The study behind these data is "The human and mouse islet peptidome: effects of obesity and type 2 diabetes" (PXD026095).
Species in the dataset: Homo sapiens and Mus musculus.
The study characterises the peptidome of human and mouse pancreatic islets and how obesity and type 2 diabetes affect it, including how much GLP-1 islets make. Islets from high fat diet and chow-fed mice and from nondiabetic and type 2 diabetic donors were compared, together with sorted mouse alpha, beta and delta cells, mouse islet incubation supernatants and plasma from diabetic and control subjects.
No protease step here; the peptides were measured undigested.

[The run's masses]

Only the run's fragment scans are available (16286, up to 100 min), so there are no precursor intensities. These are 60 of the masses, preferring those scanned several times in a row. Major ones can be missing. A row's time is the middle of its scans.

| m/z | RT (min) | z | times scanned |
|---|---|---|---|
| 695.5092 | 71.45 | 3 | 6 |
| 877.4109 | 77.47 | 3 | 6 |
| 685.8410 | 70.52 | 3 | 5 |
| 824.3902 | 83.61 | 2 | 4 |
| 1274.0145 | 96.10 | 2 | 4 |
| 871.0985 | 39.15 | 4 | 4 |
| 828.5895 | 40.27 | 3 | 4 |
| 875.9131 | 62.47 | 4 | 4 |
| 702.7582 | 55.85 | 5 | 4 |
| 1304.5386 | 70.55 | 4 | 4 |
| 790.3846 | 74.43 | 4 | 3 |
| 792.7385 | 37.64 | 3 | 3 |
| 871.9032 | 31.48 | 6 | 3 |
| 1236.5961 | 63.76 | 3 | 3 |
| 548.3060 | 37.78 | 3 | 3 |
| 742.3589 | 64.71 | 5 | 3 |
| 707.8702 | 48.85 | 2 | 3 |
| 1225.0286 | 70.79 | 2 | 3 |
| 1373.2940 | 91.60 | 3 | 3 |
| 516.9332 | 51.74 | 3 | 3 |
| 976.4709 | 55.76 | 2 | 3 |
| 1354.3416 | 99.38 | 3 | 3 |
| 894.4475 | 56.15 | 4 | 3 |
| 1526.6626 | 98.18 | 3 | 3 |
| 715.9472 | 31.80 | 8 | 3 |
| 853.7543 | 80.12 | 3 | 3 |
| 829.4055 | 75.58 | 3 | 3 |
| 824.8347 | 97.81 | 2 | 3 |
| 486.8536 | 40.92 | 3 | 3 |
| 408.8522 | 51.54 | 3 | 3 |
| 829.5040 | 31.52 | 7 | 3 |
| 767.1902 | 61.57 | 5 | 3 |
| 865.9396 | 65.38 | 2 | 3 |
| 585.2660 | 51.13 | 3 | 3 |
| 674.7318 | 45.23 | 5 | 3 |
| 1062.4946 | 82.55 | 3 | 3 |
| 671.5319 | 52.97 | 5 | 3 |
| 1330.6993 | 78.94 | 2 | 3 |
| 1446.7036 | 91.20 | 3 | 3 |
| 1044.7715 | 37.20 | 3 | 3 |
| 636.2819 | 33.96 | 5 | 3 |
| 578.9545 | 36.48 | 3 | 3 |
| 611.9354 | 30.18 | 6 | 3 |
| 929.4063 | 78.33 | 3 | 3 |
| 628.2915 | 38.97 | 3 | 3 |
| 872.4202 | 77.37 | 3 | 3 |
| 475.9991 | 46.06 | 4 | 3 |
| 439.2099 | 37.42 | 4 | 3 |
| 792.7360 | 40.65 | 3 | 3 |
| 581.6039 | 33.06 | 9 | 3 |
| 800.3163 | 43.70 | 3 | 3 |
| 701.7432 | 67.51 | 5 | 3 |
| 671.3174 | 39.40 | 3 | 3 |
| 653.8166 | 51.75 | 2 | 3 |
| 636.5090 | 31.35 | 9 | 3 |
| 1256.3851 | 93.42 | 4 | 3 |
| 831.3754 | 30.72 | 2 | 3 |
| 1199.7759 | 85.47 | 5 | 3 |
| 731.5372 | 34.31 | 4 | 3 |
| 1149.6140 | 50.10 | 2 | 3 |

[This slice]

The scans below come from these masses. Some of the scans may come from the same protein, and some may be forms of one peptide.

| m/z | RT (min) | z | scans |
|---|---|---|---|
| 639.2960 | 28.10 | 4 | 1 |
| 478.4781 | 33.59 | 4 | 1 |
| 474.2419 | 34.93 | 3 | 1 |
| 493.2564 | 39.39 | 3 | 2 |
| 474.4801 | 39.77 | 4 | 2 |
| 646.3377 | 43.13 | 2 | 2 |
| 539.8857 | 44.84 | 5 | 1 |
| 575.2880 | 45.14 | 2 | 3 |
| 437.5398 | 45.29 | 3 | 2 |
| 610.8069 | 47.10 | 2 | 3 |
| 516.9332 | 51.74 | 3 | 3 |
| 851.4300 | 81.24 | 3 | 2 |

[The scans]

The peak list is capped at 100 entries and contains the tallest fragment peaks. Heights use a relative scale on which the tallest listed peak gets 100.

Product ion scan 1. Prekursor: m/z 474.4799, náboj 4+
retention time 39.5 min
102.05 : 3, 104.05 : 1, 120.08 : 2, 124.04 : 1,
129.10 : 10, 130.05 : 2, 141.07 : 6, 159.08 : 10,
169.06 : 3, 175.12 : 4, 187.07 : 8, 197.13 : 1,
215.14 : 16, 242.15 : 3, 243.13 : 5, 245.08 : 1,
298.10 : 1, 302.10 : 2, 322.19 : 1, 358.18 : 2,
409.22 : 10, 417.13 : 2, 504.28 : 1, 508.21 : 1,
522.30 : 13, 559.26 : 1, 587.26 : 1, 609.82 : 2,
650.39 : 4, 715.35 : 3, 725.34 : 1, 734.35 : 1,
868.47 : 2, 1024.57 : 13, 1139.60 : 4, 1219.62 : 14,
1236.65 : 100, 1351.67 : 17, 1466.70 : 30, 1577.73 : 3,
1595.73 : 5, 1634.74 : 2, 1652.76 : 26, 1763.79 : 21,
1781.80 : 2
Matches:
1) LEGEDDPDRSMKLSFR (confidence 99%)
Source protein: Chromogranin-A (Chga, P26339, Mus musculus)
Peak identities: 175.12 [y1] | 322.19 [y2] | 409.22 [y3] | 522.30 [y4] | 650.39 [y5] | 868.47 [y7] | 1024.57 [y8] | 1139.60 [y9] | 1236.65 [y10] | 1351.67 [y11] | 1466.70 [y12] | 1595.73 [y13] | 1652.76 [y14] | 1781.80 [y15] | 243.13 [b2] | 1219.62 [y10-NH3] | 609.82 [y10-H2O++] | 725.34 [y12-NH3++] | 1577.73 [y13-H2O] | 1634.74 [y14-H2O] | 1763.79 [y15-H2O] | 215.14 [a2] | 159.08 [int EG-CO] | 169.06 [int EG-H2O] | 187.07 [int EG] | 245.08 [int ED] | 302.10 [int GED] | 417.13 [int GEDD] | 587.26 [int PDRSM] | 715.35 [int PDRSMK] | 104.05 [Imm-M] | 120.08 [Imm-F]

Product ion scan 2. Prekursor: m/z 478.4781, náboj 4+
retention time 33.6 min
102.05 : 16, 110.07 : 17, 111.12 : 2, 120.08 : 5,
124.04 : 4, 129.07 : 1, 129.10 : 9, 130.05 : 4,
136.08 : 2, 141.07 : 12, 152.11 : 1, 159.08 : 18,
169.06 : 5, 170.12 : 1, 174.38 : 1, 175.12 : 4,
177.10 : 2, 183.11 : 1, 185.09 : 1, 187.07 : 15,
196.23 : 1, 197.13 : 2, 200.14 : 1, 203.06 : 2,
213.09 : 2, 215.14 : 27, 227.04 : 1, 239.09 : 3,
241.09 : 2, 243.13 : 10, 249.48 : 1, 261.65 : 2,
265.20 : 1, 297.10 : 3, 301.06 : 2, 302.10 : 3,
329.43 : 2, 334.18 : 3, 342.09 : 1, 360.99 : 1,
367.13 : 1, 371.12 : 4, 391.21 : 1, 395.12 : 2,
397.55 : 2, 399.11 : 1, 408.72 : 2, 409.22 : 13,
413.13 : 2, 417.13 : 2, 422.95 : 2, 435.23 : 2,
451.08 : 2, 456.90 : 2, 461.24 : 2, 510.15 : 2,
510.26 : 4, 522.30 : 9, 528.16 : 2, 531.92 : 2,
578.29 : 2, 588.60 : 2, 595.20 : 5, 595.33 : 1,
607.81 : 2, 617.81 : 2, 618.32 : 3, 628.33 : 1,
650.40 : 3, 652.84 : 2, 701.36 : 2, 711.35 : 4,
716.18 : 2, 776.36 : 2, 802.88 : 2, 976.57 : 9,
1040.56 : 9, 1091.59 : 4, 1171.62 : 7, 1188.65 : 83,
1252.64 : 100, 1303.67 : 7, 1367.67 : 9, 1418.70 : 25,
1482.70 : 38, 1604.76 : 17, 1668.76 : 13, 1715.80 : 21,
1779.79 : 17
Compared with scan 1, this peptide measures about 15.99 Da heavier. Shared peaks include scan 1's b2, y1, y3, y4 and y5. Shifted by that mass: that scan's y8 to 1040.56, y10 to 1252.64, y11 to 1367.67, y12 to 1482.70, y14 to 1668.76.
Matches:
1) LEGEDDPDRSM[+15.9949]KLSFR (confidence 99%)
Source protein: Chromogranin-A (Chga, P26339, Mus musculus)
Peak identities: 175.12 [y1] | 409.22 [y3] | 522.30 [y4] | 261.65 [y4++] | 650.40 [y5] | 1040.56 [y8] | 578.29 [y9++] | 1252.64 [y10] | 1367.67 [y11] | 1482.70 [y12] | 1668.76 [y14] | 243.13 [b2] | 391.21 [y3-H2O] | 976.57 [y8-CH4SO] | 1091.59 [y9-CH4SO] | 1188.65 [y10-CH4SO] | 617.81 [y10-H2O++] | 618.32 [y10-NH3++] | 1303.67 [y11-CH4SO] | 1418.70 [y12-CH4SO] | 1604.76 [y14-CH4SO] | 1779.79 [y15-H2O] | 215.14 [a2] | 159.08 [int EG-CO] | 169.06 [int EG-H2O] | 185.09 [int DP-CO] | 187.07 [int EG] | 213.09 [int DP] | 302.10 [int GED] | 417.13 [int GEDD] | 102.05 [Imm-E] | 120.08 [Imm-F]

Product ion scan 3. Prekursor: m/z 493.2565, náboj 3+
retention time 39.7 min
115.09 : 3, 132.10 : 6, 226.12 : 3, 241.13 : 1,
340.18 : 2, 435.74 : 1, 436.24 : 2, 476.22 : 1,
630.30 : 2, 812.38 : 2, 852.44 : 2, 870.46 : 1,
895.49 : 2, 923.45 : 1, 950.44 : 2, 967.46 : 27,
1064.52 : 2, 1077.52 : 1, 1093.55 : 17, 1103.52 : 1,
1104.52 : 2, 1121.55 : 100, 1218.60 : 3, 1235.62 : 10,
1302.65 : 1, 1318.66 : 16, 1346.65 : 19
Matches:
1) TRAYGFRDPGPQL (confidence 99%)
Source protein: Chromogranin-A (Chga, P26339, Mus musculus)
Peak identities: 132.10 [y1] | 852.44 [b7] | 967.46 [b8] | 1064.52 [b9] | 1121.55 [b10] | 1218.60 [b11] | 1346.65 [b12] | 340.18 [y3-NH3] | 241.13 [b2-NH3] | 950.44 [b8-NH3] | 1103.52 [b10-H2O] | 1104.52 [b10-NH3] | 1093.55 [a10] | 1318.66 [a12] | 226.12 [int PQ] | 476.22 [int GFRD]

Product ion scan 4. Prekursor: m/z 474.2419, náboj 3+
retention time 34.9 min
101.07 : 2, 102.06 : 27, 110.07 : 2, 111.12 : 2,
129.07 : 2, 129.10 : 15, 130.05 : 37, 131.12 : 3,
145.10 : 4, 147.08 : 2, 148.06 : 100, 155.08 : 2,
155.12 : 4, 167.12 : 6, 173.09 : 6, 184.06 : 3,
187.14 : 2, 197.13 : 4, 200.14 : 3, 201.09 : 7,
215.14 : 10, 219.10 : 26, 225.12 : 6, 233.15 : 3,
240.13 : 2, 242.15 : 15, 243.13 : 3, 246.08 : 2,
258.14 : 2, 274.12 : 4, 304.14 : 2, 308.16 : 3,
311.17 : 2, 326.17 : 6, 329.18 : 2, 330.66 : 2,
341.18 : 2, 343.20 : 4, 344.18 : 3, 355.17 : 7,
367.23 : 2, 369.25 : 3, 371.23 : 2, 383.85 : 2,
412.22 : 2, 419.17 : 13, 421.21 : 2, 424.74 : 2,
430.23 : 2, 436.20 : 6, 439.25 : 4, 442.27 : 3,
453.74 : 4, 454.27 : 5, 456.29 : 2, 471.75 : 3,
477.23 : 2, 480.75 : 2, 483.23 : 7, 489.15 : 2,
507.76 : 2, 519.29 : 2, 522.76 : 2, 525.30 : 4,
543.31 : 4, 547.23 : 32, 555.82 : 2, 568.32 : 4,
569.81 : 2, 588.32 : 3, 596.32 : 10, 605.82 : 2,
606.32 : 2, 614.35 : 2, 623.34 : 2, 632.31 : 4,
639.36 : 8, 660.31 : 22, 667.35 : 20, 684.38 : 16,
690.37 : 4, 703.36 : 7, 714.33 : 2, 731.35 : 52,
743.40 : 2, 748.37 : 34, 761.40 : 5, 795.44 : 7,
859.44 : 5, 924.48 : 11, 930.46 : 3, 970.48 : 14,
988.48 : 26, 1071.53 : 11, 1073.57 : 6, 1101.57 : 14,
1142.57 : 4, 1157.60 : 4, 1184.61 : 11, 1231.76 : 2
Matches:
1) RM[+15.9949]DQLAKELTAE (confidence 99%)
Source protein: Chromogranin-A (Chga, P26339, Mus musculus)
Peak identities: 148.06 [y1] | 219.10 [y2] | 690.37 [y6] | 761.40 [y7] | 304.14 [b2] | 419.17 [b3] | 547.23 [b4] | 274.12 [b4++] | 660.31 [b5] | 330.66 [b5++] | 731.35 [b6] | 859.44 [b7] | 430.23 [b7++] | 1101.57 [b9] | 130.05 [y1-H2O] | 201.09 [y2-H2O] | 743.40 [y7-H2O] | 355.17 [b3-CH4SO] | 483.23 [b4-CH4SO] | 667.35 [b6-CH4SO] | 714.33 [b6-NH3] | 795.44 [b7-CH4SO] | 970.48 [b8-H2O] | 1184.61 [b10-H2O] | 632.31 [a5] | 703.36 [a6] | 1073.57 [a9] | 145.10 [int TA-CO] | 155.08 [int TA-H2O] | 173.09 [int TA] | 187.14 [int LT-CO] | 197.13 [int LT-H2O] | 200.14 [int AK] | 215.14 [int LT] | 225.12 [int EL-H2O] | 240.13 [int KE-H2O] | 242.15 [int QL] | 243.13 [int EL] | 258.14 [int KE] | 311.17 [int AKE-H2O] | 326.17 [int ELT-H2O] | 329.18 [int AKE] | 344.18 [int ELT] | 371.23 [int KEL] | 442.27 [int LAKE] | 101.07 [Imm-Q] | 102.06 [Imm-E]

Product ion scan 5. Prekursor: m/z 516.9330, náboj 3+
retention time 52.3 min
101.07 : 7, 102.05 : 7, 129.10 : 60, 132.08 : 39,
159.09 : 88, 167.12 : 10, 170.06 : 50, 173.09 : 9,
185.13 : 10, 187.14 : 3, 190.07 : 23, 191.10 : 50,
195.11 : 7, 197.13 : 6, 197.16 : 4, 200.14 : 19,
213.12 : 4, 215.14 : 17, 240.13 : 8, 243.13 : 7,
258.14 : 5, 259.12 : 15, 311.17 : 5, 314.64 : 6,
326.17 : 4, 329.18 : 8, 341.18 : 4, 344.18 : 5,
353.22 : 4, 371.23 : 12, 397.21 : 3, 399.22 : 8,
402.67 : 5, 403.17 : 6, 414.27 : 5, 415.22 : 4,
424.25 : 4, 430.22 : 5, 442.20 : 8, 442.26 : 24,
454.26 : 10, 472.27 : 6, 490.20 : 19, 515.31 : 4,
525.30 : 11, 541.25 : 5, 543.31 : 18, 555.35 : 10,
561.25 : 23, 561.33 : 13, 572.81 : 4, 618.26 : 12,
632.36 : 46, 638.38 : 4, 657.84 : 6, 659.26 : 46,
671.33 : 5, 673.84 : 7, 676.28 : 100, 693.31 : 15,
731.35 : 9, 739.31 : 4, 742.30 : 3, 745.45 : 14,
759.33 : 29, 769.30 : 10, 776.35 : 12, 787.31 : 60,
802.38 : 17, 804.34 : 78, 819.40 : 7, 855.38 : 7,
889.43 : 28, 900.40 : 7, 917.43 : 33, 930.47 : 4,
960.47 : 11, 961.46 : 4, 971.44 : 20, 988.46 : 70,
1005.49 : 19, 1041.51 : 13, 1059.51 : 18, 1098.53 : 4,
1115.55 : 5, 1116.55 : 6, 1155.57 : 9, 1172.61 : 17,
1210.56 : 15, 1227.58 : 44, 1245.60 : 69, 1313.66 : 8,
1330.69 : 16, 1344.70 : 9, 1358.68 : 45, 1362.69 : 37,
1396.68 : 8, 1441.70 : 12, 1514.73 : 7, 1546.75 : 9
Matches:
1) WSRMDQLAKELTA (confidence 99%)
Source protein: Chromogranin-A (Chga, P26339, Mus musculus)
Peak identities: 191.10 [y2] | 632.36 [y6] | 745.45 [y7] | 1362.69 [y12] | 430.22 [b3] | 676.28 [b5] | 804.34 [b6] | 402.67 [b6++] | 917.43 [b7] | 988.46 [b8] | 1116.55 [b9] | 1245.60 [b10] | 1358.68 [b11] | 173.09 [y2-H2O] | 415.22 [y4-H2O] | 543.31 [y5-H2O] | 1344.70 [y12-H2O] | 659.26 [b5-NH3] | 787.31 [b6-NH3] | 900.40 [b7-NH3] | 971.44 [b8-NH3] | 1098.53 [b9-H2O] | 1227.58 [b10-H2O] | 671.33 [b11-NH3++] | 1441.70 [b12-H2O] | 889.43 [a7] | 960.47 [a8] | 1330.69 [a11] | 185.13 [int LA] | 187.14 [int LT-CO] | 197.13 [int LT-H2O] | 200.14 [int AK] | 215.14 [int LT] | 240.13 [int KE-H2O] | 243.13 [int EL] | 258.14 [int KE] | 311.17 [int AKE-H2O] | 329.18 [int AKE] | 353.22 [int KEL-H2O] | 371.23 [int KEL] | 403.17 [int RMD] | 442.26 [int LAKE] | 472.27 [int KELT] | 490.20 [int SRMD] | 101.07 [Imm-Q] | 102.05 [Imm-E] | 159.09 [Imm-W]

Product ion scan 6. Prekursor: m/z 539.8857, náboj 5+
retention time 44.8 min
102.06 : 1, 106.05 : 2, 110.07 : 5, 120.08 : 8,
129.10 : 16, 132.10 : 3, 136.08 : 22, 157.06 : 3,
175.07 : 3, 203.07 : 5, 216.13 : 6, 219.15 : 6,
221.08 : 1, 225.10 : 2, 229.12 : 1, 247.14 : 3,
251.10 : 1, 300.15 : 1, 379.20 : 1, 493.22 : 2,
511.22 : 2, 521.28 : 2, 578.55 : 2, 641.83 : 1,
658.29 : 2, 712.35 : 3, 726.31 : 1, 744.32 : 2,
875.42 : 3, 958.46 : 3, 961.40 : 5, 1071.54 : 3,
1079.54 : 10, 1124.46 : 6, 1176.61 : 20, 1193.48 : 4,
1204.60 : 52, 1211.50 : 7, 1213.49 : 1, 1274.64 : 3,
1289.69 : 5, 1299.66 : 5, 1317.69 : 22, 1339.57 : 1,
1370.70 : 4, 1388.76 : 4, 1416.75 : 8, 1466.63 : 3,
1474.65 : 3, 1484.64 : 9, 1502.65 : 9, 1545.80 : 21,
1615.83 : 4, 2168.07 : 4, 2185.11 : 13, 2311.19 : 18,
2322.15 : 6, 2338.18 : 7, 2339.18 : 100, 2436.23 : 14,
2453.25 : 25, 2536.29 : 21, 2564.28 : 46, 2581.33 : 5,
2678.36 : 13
Matches:
1) PDRSMKLSFRTRAYGFRDPGPQL (confidence 45%)
Source protein: Chromogranin-A (Chga, P26339, Mus musculus), if the peptide is right
Peak identities: 132.10 [y1] | 1299.66 [y22++] | 2185.11 [b18] | 2339.18 [b20] | 2436.23 [b21] | 2564.28 [b22] | 1615.83 [y14-H2O] | 2168.07 [b18-NH3] | 2322.15 [b20-NH3] | 2311.19 [a20] | 2536.29 [a22] | 120.08 [Imm-F] | 136.08 [Imm-Y]

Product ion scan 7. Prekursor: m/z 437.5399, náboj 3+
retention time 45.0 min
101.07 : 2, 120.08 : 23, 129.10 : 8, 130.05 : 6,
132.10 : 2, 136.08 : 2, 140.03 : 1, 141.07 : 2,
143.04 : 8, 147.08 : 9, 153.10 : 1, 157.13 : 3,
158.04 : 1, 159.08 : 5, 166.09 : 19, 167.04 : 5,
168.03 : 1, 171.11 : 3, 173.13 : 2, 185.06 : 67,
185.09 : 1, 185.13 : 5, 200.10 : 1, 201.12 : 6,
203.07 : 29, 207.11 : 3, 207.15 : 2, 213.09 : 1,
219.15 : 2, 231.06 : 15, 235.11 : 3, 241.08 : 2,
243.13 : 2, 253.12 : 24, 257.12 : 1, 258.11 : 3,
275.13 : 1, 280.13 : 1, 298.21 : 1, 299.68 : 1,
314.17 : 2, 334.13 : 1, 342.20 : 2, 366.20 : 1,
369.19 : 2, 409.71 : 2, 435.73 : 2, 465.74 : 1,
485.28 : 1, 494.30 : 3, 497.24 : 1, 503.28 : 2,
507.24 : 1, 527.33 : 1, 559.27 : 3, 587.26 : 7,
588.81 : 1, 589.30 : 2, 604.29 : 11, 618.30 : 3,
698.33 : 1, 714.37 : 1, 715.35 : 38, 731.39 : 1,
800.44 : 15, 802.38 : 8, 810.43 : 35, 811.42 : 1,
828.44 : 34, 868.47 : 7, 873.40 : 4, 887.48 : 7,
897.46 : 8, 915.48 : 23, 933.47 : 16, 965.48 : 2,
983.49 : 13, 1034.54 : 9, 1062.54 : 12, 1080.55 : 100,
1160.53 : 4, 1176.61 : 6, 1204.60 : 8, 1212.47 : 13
Matches:
1) DDPDRSMKLSF (confidence 98%)
Source protein: Chromogranin-A (Chga, P26339, Mus musculus)
Peak identities: 166.09 [y1] | 253.12 [y2] | 366.20 [y3] | 494.30 [y4] | 868.47 [y7] | 983.49 [y8] | 1080.55 [y9] | 231.06 [b2] | 235.11 [y2-H2O] | 965.48 [y8-H2O] | 1062.54 [y9-H2O] | 203.07 [a2] | 369.19 [int PDR] | 503.28 [int RSMK] | 587.26 [int PDRSM] | 715.35 [int PDRSMK] | 120.08 [Imm-F]

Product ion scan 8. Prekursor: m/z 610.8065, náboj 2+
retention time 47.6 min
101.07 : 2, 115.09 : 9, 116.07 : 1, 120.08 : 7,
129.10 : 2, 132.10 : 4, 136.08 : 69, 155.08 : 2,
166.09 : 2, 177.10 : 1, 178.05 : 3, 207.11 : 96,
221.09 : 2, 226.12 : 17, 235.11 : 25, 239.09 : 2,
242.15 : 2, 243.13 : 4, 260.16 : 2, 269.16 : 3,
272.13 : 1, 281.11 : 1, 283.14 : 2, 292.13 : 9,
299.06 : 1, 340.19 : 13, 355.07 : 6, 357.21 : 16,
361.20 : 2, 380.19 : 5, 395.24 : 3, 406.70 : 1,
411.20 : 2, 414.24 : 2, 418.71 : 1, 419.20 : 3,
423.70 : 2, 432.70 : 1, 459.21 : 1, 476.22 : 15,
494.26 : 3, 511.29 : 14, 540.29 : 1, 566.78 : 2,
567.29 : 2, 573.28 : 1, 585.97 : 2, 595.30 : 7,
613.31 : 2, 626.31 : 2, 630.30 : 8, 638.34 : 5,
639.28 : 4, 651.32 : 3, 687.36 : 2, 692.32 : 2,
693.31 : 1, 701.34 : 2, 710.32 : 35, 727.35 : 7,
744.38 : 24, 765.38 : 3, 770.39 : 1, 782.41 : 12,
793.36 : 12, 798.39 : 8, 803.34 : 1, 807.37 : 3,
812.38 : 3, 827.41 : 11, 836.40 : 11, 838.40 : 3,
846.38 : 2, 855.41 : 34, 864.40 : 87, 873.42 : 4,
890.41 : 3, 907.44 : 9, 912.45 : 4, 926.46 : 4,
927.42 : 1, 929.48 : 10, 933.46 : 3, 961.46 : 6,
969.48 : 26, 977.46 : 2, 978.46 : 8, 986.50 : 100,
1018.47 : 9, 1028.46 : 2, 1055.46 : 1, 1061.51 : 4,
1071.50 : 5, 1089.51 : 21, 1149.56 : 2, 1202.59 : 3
Relative to scan 3, the neutral mass is about 257.15 Da lighter. Recurring here: scan 3's y1. Moved by the same mass: that scan's b7 to 595.30 (b5 here), b8 to 710.32 (b6 here), b9 to 807.37 (b7 here), b10 to 864.40 (b8 here), b12 to 1089.51 (b10 here).
Matches:
1) AYGFRDPGPQL (confidence 99%)
Source protein: Chromogranin-A (Chga, P26339, Mus musculus)
Peak identities: 132.10 [y1] | 260.16 [y2] | 357.21 [y3] | 414.24 [y4] | 511.29 [y5] | 626.31 [y6] | 782.41 [y7] | 929.48 [y8] | 986.50 [y9] | 1149.56 [y10] | 235.11 [b2] | 292.13 [b3] | 595.30 [b5] | 710.32 [b6] | 807.37 [b7] | 864.40 [b8] | 432.70 [b8++] | 1089.51 [b10] | 242.15 [y2-H2O] | 243.13 [y2-NH3] | 340.19 [y3-NH3] | 494.26 [y5-NH3] | 765.38 [y7-NH3] | 912.45 [y8-NH3] | 969.48 [y9-NH3] | 566.78 [y10-NH3++] | 692.32 [b6-H2O] | 846.38 [b8-H2O] | 423.70 [b8-H2O++] | 1071.50 [b10-H2O] | 207.11 [a2] | 836.40 [a8] | 1061.51 [a10] | 155.08 [int PG] | 221.09 [int YG] | 226.12 [int PQ] | 272.13 [int RD] | 283.14 [int GPQ] | 361.20 [int GFR] | 380.19 [int PGPQ] | 419.20 [int FRD] | 476.22 [int GFRD] | 101.07 [Imm-Q] | 120.08 [Imm-F] | 136.08 [Imm-Y]

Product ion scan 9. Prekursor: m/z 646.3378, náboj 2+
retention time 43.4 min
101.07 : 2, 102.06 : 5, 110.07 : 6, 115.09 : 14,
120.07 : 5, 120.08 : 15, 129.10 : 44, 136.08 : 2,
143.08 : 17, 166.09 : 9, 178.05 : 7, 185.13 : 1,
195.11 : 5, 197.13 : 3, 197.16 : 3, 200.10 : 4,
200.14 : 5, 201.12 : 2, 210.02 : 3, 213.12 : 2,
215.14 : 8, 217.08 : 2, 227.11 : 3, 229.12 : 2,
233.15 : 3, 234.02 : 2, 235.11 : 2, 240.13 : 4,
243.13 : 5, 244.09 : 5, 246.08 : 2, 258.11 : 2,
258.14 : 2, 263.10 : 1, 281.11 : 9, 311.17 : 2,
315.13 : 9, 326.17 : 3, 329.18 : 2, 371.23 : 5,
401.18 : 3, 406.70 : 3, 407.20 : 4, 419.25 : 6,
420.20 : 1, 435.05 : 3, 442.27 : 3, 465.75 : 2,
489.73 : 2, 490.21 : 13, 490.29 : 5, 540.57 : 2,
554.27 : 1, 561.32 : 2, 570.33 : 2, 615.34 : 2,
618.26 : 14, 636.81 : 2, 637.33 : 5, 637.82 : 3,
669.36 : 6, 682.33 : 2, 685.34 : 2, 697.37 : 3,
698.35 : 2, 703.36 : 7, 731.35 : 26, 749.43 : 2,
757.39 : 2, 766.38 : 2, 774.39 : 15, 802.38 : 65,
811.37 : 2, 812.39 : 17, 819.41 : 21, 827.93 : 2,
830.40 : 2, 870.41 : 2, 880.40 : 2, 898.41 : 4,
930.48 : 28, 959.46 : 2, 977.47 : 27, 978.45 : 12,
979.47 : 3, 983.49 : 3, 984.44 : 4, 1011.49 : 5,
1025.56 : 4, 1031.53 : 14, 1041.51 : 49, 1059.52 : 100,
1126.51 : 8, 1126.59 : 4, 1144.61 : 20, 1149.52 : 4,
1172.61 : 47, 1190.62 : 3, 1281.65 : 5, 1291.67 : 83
Matches:
1) SRMDQLAKELT (confidence 95%)
Source protein: Chromogranin-A (Chga, P26339, Mus musculus)
Peak identities: 120.07 [y1] | 233.15 [y2] | 490.29 [y4] | 561.32 [y5] | 490.21 [b4] | 618.26 [b5] | 731.35 [b6] | 802.38 [b7] | 930.48 [b8] | 465.75 [b8++] | 1059.52 [b9] | 1172.61 [b10] | 102.06 [y1-H2O] | 215.14 [y2-H2O] | 227.11 [b2-NH3] | 1041.51 [b9-H2O] | 703.36 [a6] | 774.39 [a7] | 1031.53 [a9] | 1144.61 [a10] | 637.33 [precursor-H2O++] | 637.82 [precursor-NH3++] | 1291.67 [precursor] | 185.13 [int LA] | 200.14 [int AK] | 240.13 [int KE-H2O] | 243.13 [int EL] | 244.09 [int DQ] | 258.14 [int KE] | 311.17 [int AKE-H2O] | 329.18 [int AKE] | 371.23 [int KEL] | 442.27 [int LAKE] | 101.07 [Imm-Q]

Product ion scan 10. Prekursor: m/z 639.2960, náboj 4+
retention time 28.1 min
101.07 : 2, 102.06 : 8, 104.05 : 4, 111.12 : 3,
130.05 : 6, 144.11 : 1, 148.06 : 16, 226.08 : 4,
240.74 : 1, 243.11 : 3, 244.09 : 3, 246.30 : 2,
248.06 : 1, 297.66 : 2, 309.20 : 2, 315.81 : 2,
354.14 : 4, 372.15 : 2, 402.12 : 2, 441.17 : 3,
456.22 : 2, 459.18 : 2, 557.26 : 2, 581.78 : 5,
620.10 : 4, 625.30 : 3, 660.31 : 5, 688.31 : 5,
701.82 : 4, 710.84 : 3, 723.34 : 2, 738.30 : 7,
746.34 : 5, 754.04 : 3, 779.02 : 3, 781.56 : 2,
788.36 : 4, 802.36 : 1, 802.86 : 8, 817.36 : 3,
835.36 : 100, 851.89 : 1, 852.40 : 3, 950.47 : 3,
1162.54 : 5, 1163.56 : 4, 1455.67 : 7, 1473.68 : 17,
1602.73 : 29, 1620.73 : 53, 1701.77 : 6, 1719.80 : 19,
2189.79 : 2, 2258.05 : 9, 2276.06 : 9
Matches:
1) ENQSPDAKHRDAAAEVPSRDTME (confidence 99%)
Source protein: Chromogranin-A (Chga, P26339, Mus musculus)
Peak identities: 148.06 [y1] | 738.30 [y6] | 835.36 [y7] | 244.09 [b2] | 372.15 [b3] | 459.18 [b4] | 1163.56 [b10] | 710.84 [b13++] | 746.34 [b14++] | 1620.73 [b15] | 1719.80 [b16] | 2276.06 [b21] | 130.05 [y1-H2O] | 817.36 [y7-H2O] | 226.08 [b2-H2O] | 354.14 [b3-H2O] | 441.17 [b4-H2O] | 701.82 [b13-H2O++] | 1473.68 [b14-H2O] | 1602.73 [b15-H2O] | 802.36 [b15-NH3++] | 1701.77 [b16-H2O] | 851.89 [b16-NH3++] | 2258.05 [b21-H2O] | 102.06 [a1] | 243.11 [int NQ] | 557.26 [int PSRDT] | 688.31 [int PSRDTM] | 101.07 [Imm-Q] | 104.05 [Imm-M]

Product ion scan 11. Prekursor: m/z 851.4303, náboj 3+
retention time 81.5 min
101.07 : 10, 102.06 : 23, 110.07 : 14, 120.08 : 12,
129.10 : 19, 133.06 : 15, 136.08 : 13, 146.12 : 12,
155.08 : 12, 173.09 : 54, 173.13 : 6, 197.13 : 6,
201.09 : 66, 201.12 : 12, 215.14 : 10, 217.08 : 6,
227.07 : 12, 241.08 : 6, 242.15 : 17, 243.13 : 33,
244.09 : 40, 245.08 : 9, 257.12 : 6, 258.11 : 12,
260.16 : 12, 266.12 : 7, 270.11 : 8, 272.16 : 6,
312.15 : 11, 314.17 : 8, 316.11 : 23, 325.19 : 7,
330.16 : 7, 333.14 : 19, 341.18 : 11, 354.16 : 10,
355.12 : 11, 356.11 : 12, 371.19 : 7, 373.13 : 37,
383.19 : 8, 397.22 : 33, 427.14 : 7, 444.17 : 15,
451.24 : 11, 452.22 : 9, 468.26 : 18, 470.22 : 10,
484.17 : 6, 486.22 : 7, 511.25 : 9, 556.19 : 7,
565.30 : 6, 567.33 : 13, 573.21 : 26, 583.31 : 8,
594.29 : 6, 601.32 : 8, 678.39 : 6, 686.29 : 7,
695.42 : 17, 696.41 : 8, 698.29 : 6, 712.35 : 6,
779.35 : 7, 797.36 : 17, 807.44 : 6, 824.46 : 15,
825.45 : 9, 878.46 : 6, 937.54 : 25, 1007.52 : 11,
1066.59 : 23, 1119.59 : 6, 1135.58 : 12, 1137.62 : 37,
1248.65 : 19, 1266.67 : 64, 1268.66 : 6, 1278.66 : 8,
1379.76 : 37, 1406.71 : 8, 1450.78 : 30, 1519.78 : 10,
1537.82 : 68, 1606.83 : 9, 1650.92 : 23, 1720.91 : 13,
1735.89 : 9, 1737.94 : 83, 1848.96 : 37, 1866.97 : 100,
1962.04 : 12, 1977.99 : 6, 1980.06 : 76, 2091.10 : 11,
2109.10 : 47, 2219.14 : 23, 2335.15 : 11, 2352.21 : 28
Matches:
1) AEDQELESLSAIEAELEKVAHQL (confidence 99%)
Source protein: Chromogranin-A (Chga, P26339, Mus musculus)
Peak identities: 260.16 [y2] | 397.22 [y3] | 468.26 [y4] | 567.33 [y5] | 695.42 [y6] | 824.46 [y7] | 937.54 [y8] | 1066.59 [y9] | 1137.62 [y10] | 1266.67 [y11] | 1379.76 [y12] | 1450.78 [y13] | 1537.82 [y14] | 1650.92 [y15] | 1737.94 [y16] | 1866.97 [y17] | 1980.06 [y18] | 2109.10 [y19] | 2352.21 [y21] | 201.09 [b2] | 316.11 [b3] | 444.17 [b4] | 573.21 [b5] | 686.29 [b6] | 242.15 [y2-H2O] | 243.13 [y2-NH3] | 678.39 [y6-NH3] | 807.44 [y7-NH3] | 1119.59 [y10-H2O] | 1248.65 [y11-H2O] | 1519.78 [y14-H2O] | 1720.91 [y16-NH3] | 1848.96 [y17-H2O] | 1962.04 [y18-H2O] | 2091.10 [y19-H2O] | 2219.14 [y20-H2O] | 2335.15 [y21-NH3] | 427.14 [b4-NH3] | 556.19 [b5-NH3] | 173.09 [a2] | 173.13 [int SL-CO] | 201.12 [int SL] | 217.08 [int ES] | 227.07 [int ED-H2O] | 244.09 [int DQ] | 245.08 [int ED] | 258.11 [int QE] | 266.12 [int HQ] | 272.16 [int LSA] | 312.15 [int LES-H2O] | 314.17 [int AIE] | 330.16 [int LES] | 355.12 [int EDQ-H2O] | 371.19 [int QEL] | 373.13 [int EDQ] | 486.22 [int DQEL] | 101.07 [Imm-Q] | 102.06 [Imm-E] | 110.07 [Imm-H]

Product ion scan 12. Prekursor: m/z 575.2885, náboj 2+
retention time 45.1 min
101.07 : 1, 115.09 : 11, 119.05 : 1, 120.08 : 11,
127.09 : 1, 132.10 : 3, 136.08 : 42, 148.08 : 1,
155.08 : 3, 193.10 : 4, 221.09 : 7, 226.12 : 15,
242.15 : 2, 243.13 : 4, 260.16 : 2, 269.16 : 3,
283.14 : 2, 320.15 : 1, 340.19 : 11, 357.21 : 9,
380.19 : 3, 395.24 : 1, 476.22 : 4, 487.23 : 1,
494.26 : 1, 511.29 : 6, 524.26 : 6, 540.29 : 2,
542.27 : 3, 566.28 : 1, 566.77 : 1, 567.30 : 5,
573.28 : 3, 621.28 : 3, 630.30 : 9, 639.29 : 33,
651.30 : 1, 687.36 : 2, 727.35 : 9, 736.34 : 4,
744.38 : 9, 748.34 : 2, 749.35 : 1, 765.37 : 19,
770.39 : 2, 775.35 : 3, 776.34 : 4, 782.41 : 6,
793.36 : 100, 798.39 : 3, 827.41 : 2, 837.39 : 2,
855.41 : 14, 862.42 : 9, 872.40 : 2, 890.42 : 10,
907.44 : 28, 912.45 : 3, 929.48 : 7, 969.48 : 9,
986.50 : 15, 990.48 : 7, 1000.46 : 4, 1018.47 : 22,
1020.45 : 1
Compared with scan 8, the neutral mass is about 71.04 Da lighter. Shared peaks include scan 8's y1, y2, y3, y5, y7, y8 and y9. Moved by the same mass: that scan's b3 to 221.09 (b2 here), b5 to 524.26 (b4 here), b6 to 639.29 (b5 here), b7 to 736.34 (b6 here), b8 to 793.36 (b7 here).
Matches:
1) YGFRDPGPQL (confidence 99%)
Source protein: Chromogranin-A (Chga, P26339, Mus musculus)
Peak identities: 132.10 [y1] | 260.16 [y2] | 357.21 [y3] | 511.29 [y5] | 782.41 [y7] | 929.48 [y8] | 986.50 [y9] | 221.09 [b2] | 524.26 [b4] | 639.29 [b5] | 320.15 [b5++] | 736.34 [b6] | 793.36 [b7] | 890.42 [b8] | 1018.47 [b9] | 242.15 [y2-H2O] | 243.13 [y2-NH3] | 340.19 [y3-NH3] | 494.26 [y5-NH3] | 912.45 [y8-NH3] | 969.48 [y9-NH3] | 621.28 [b5-H2O] | 775.35 [b7-H2O] | 776.34 [b7-NH3] | 872.40 [b8-H2O] | 1000.46 [b9-H2O] | 193.10 [a2] | 765.37 [a7] | 862.42 [a8] | 990.48 [a9] | 566.28 [precursor-H2O++] | 566.77 [precursor-NH3++] | 127.09 [int PG-CO] | 155.08 [int PG] | 226.12 [int PQ] | 283.14 [int GPQ] | 380.19 [int PGPQ] | 476.22 [int GFRD] | 101.07 [Imm-Q] | 120.08 [Imm-F] | 136.08 [Imm-Y]

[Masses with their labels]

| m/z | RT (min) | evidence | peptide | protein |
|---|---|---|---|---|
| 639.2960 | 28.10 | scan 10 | ENQSPDAKHRDAAAEVPSRDTME | Chga |
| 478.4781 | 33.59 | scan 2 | LEGEDDPDRSM[+15.9949]KLSFR | Chga |
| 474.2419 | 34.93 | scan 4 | RM[+15.9949]DQLAKELTAE | Chga |
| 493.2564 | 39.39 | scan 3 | TRAYGFRDPGPQL | Chga |
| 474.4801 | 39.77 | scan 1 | LEGEDDPDRSMKLSFR | Chga |
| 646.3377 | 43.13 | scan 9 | SRMDQLAKELT | Chga |
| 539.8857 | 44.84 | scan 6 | PDRSMKLSFRTRAYGFRDPGPQL (only a guess) | Chga, if the peptide is right |
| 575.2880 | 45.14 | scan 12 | YGFRDPGPQL | Chga |
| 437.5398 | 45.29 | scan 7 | DDPDRSMKLSF | Chga |
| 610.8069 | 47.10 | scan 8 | AYGFRDPGPQL | Chga |
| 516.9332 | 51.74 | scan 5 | WSRMDQLAKELTA | Chga |
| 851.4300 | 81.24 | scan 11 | AEDQELESLSAIEAELEKVAHQL | Chga |

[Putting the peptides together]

- Scans 1, 2, 3, 4, 5, 7, 8, 9, 10, 11 and 12: 10 peptides of Chromogranin-A (Chga, P26339, Mus musculus). These scans cover residues 129-151, 358-371, 374-402 and 435-457 of its 463 residues. Scan 6 may belong here too.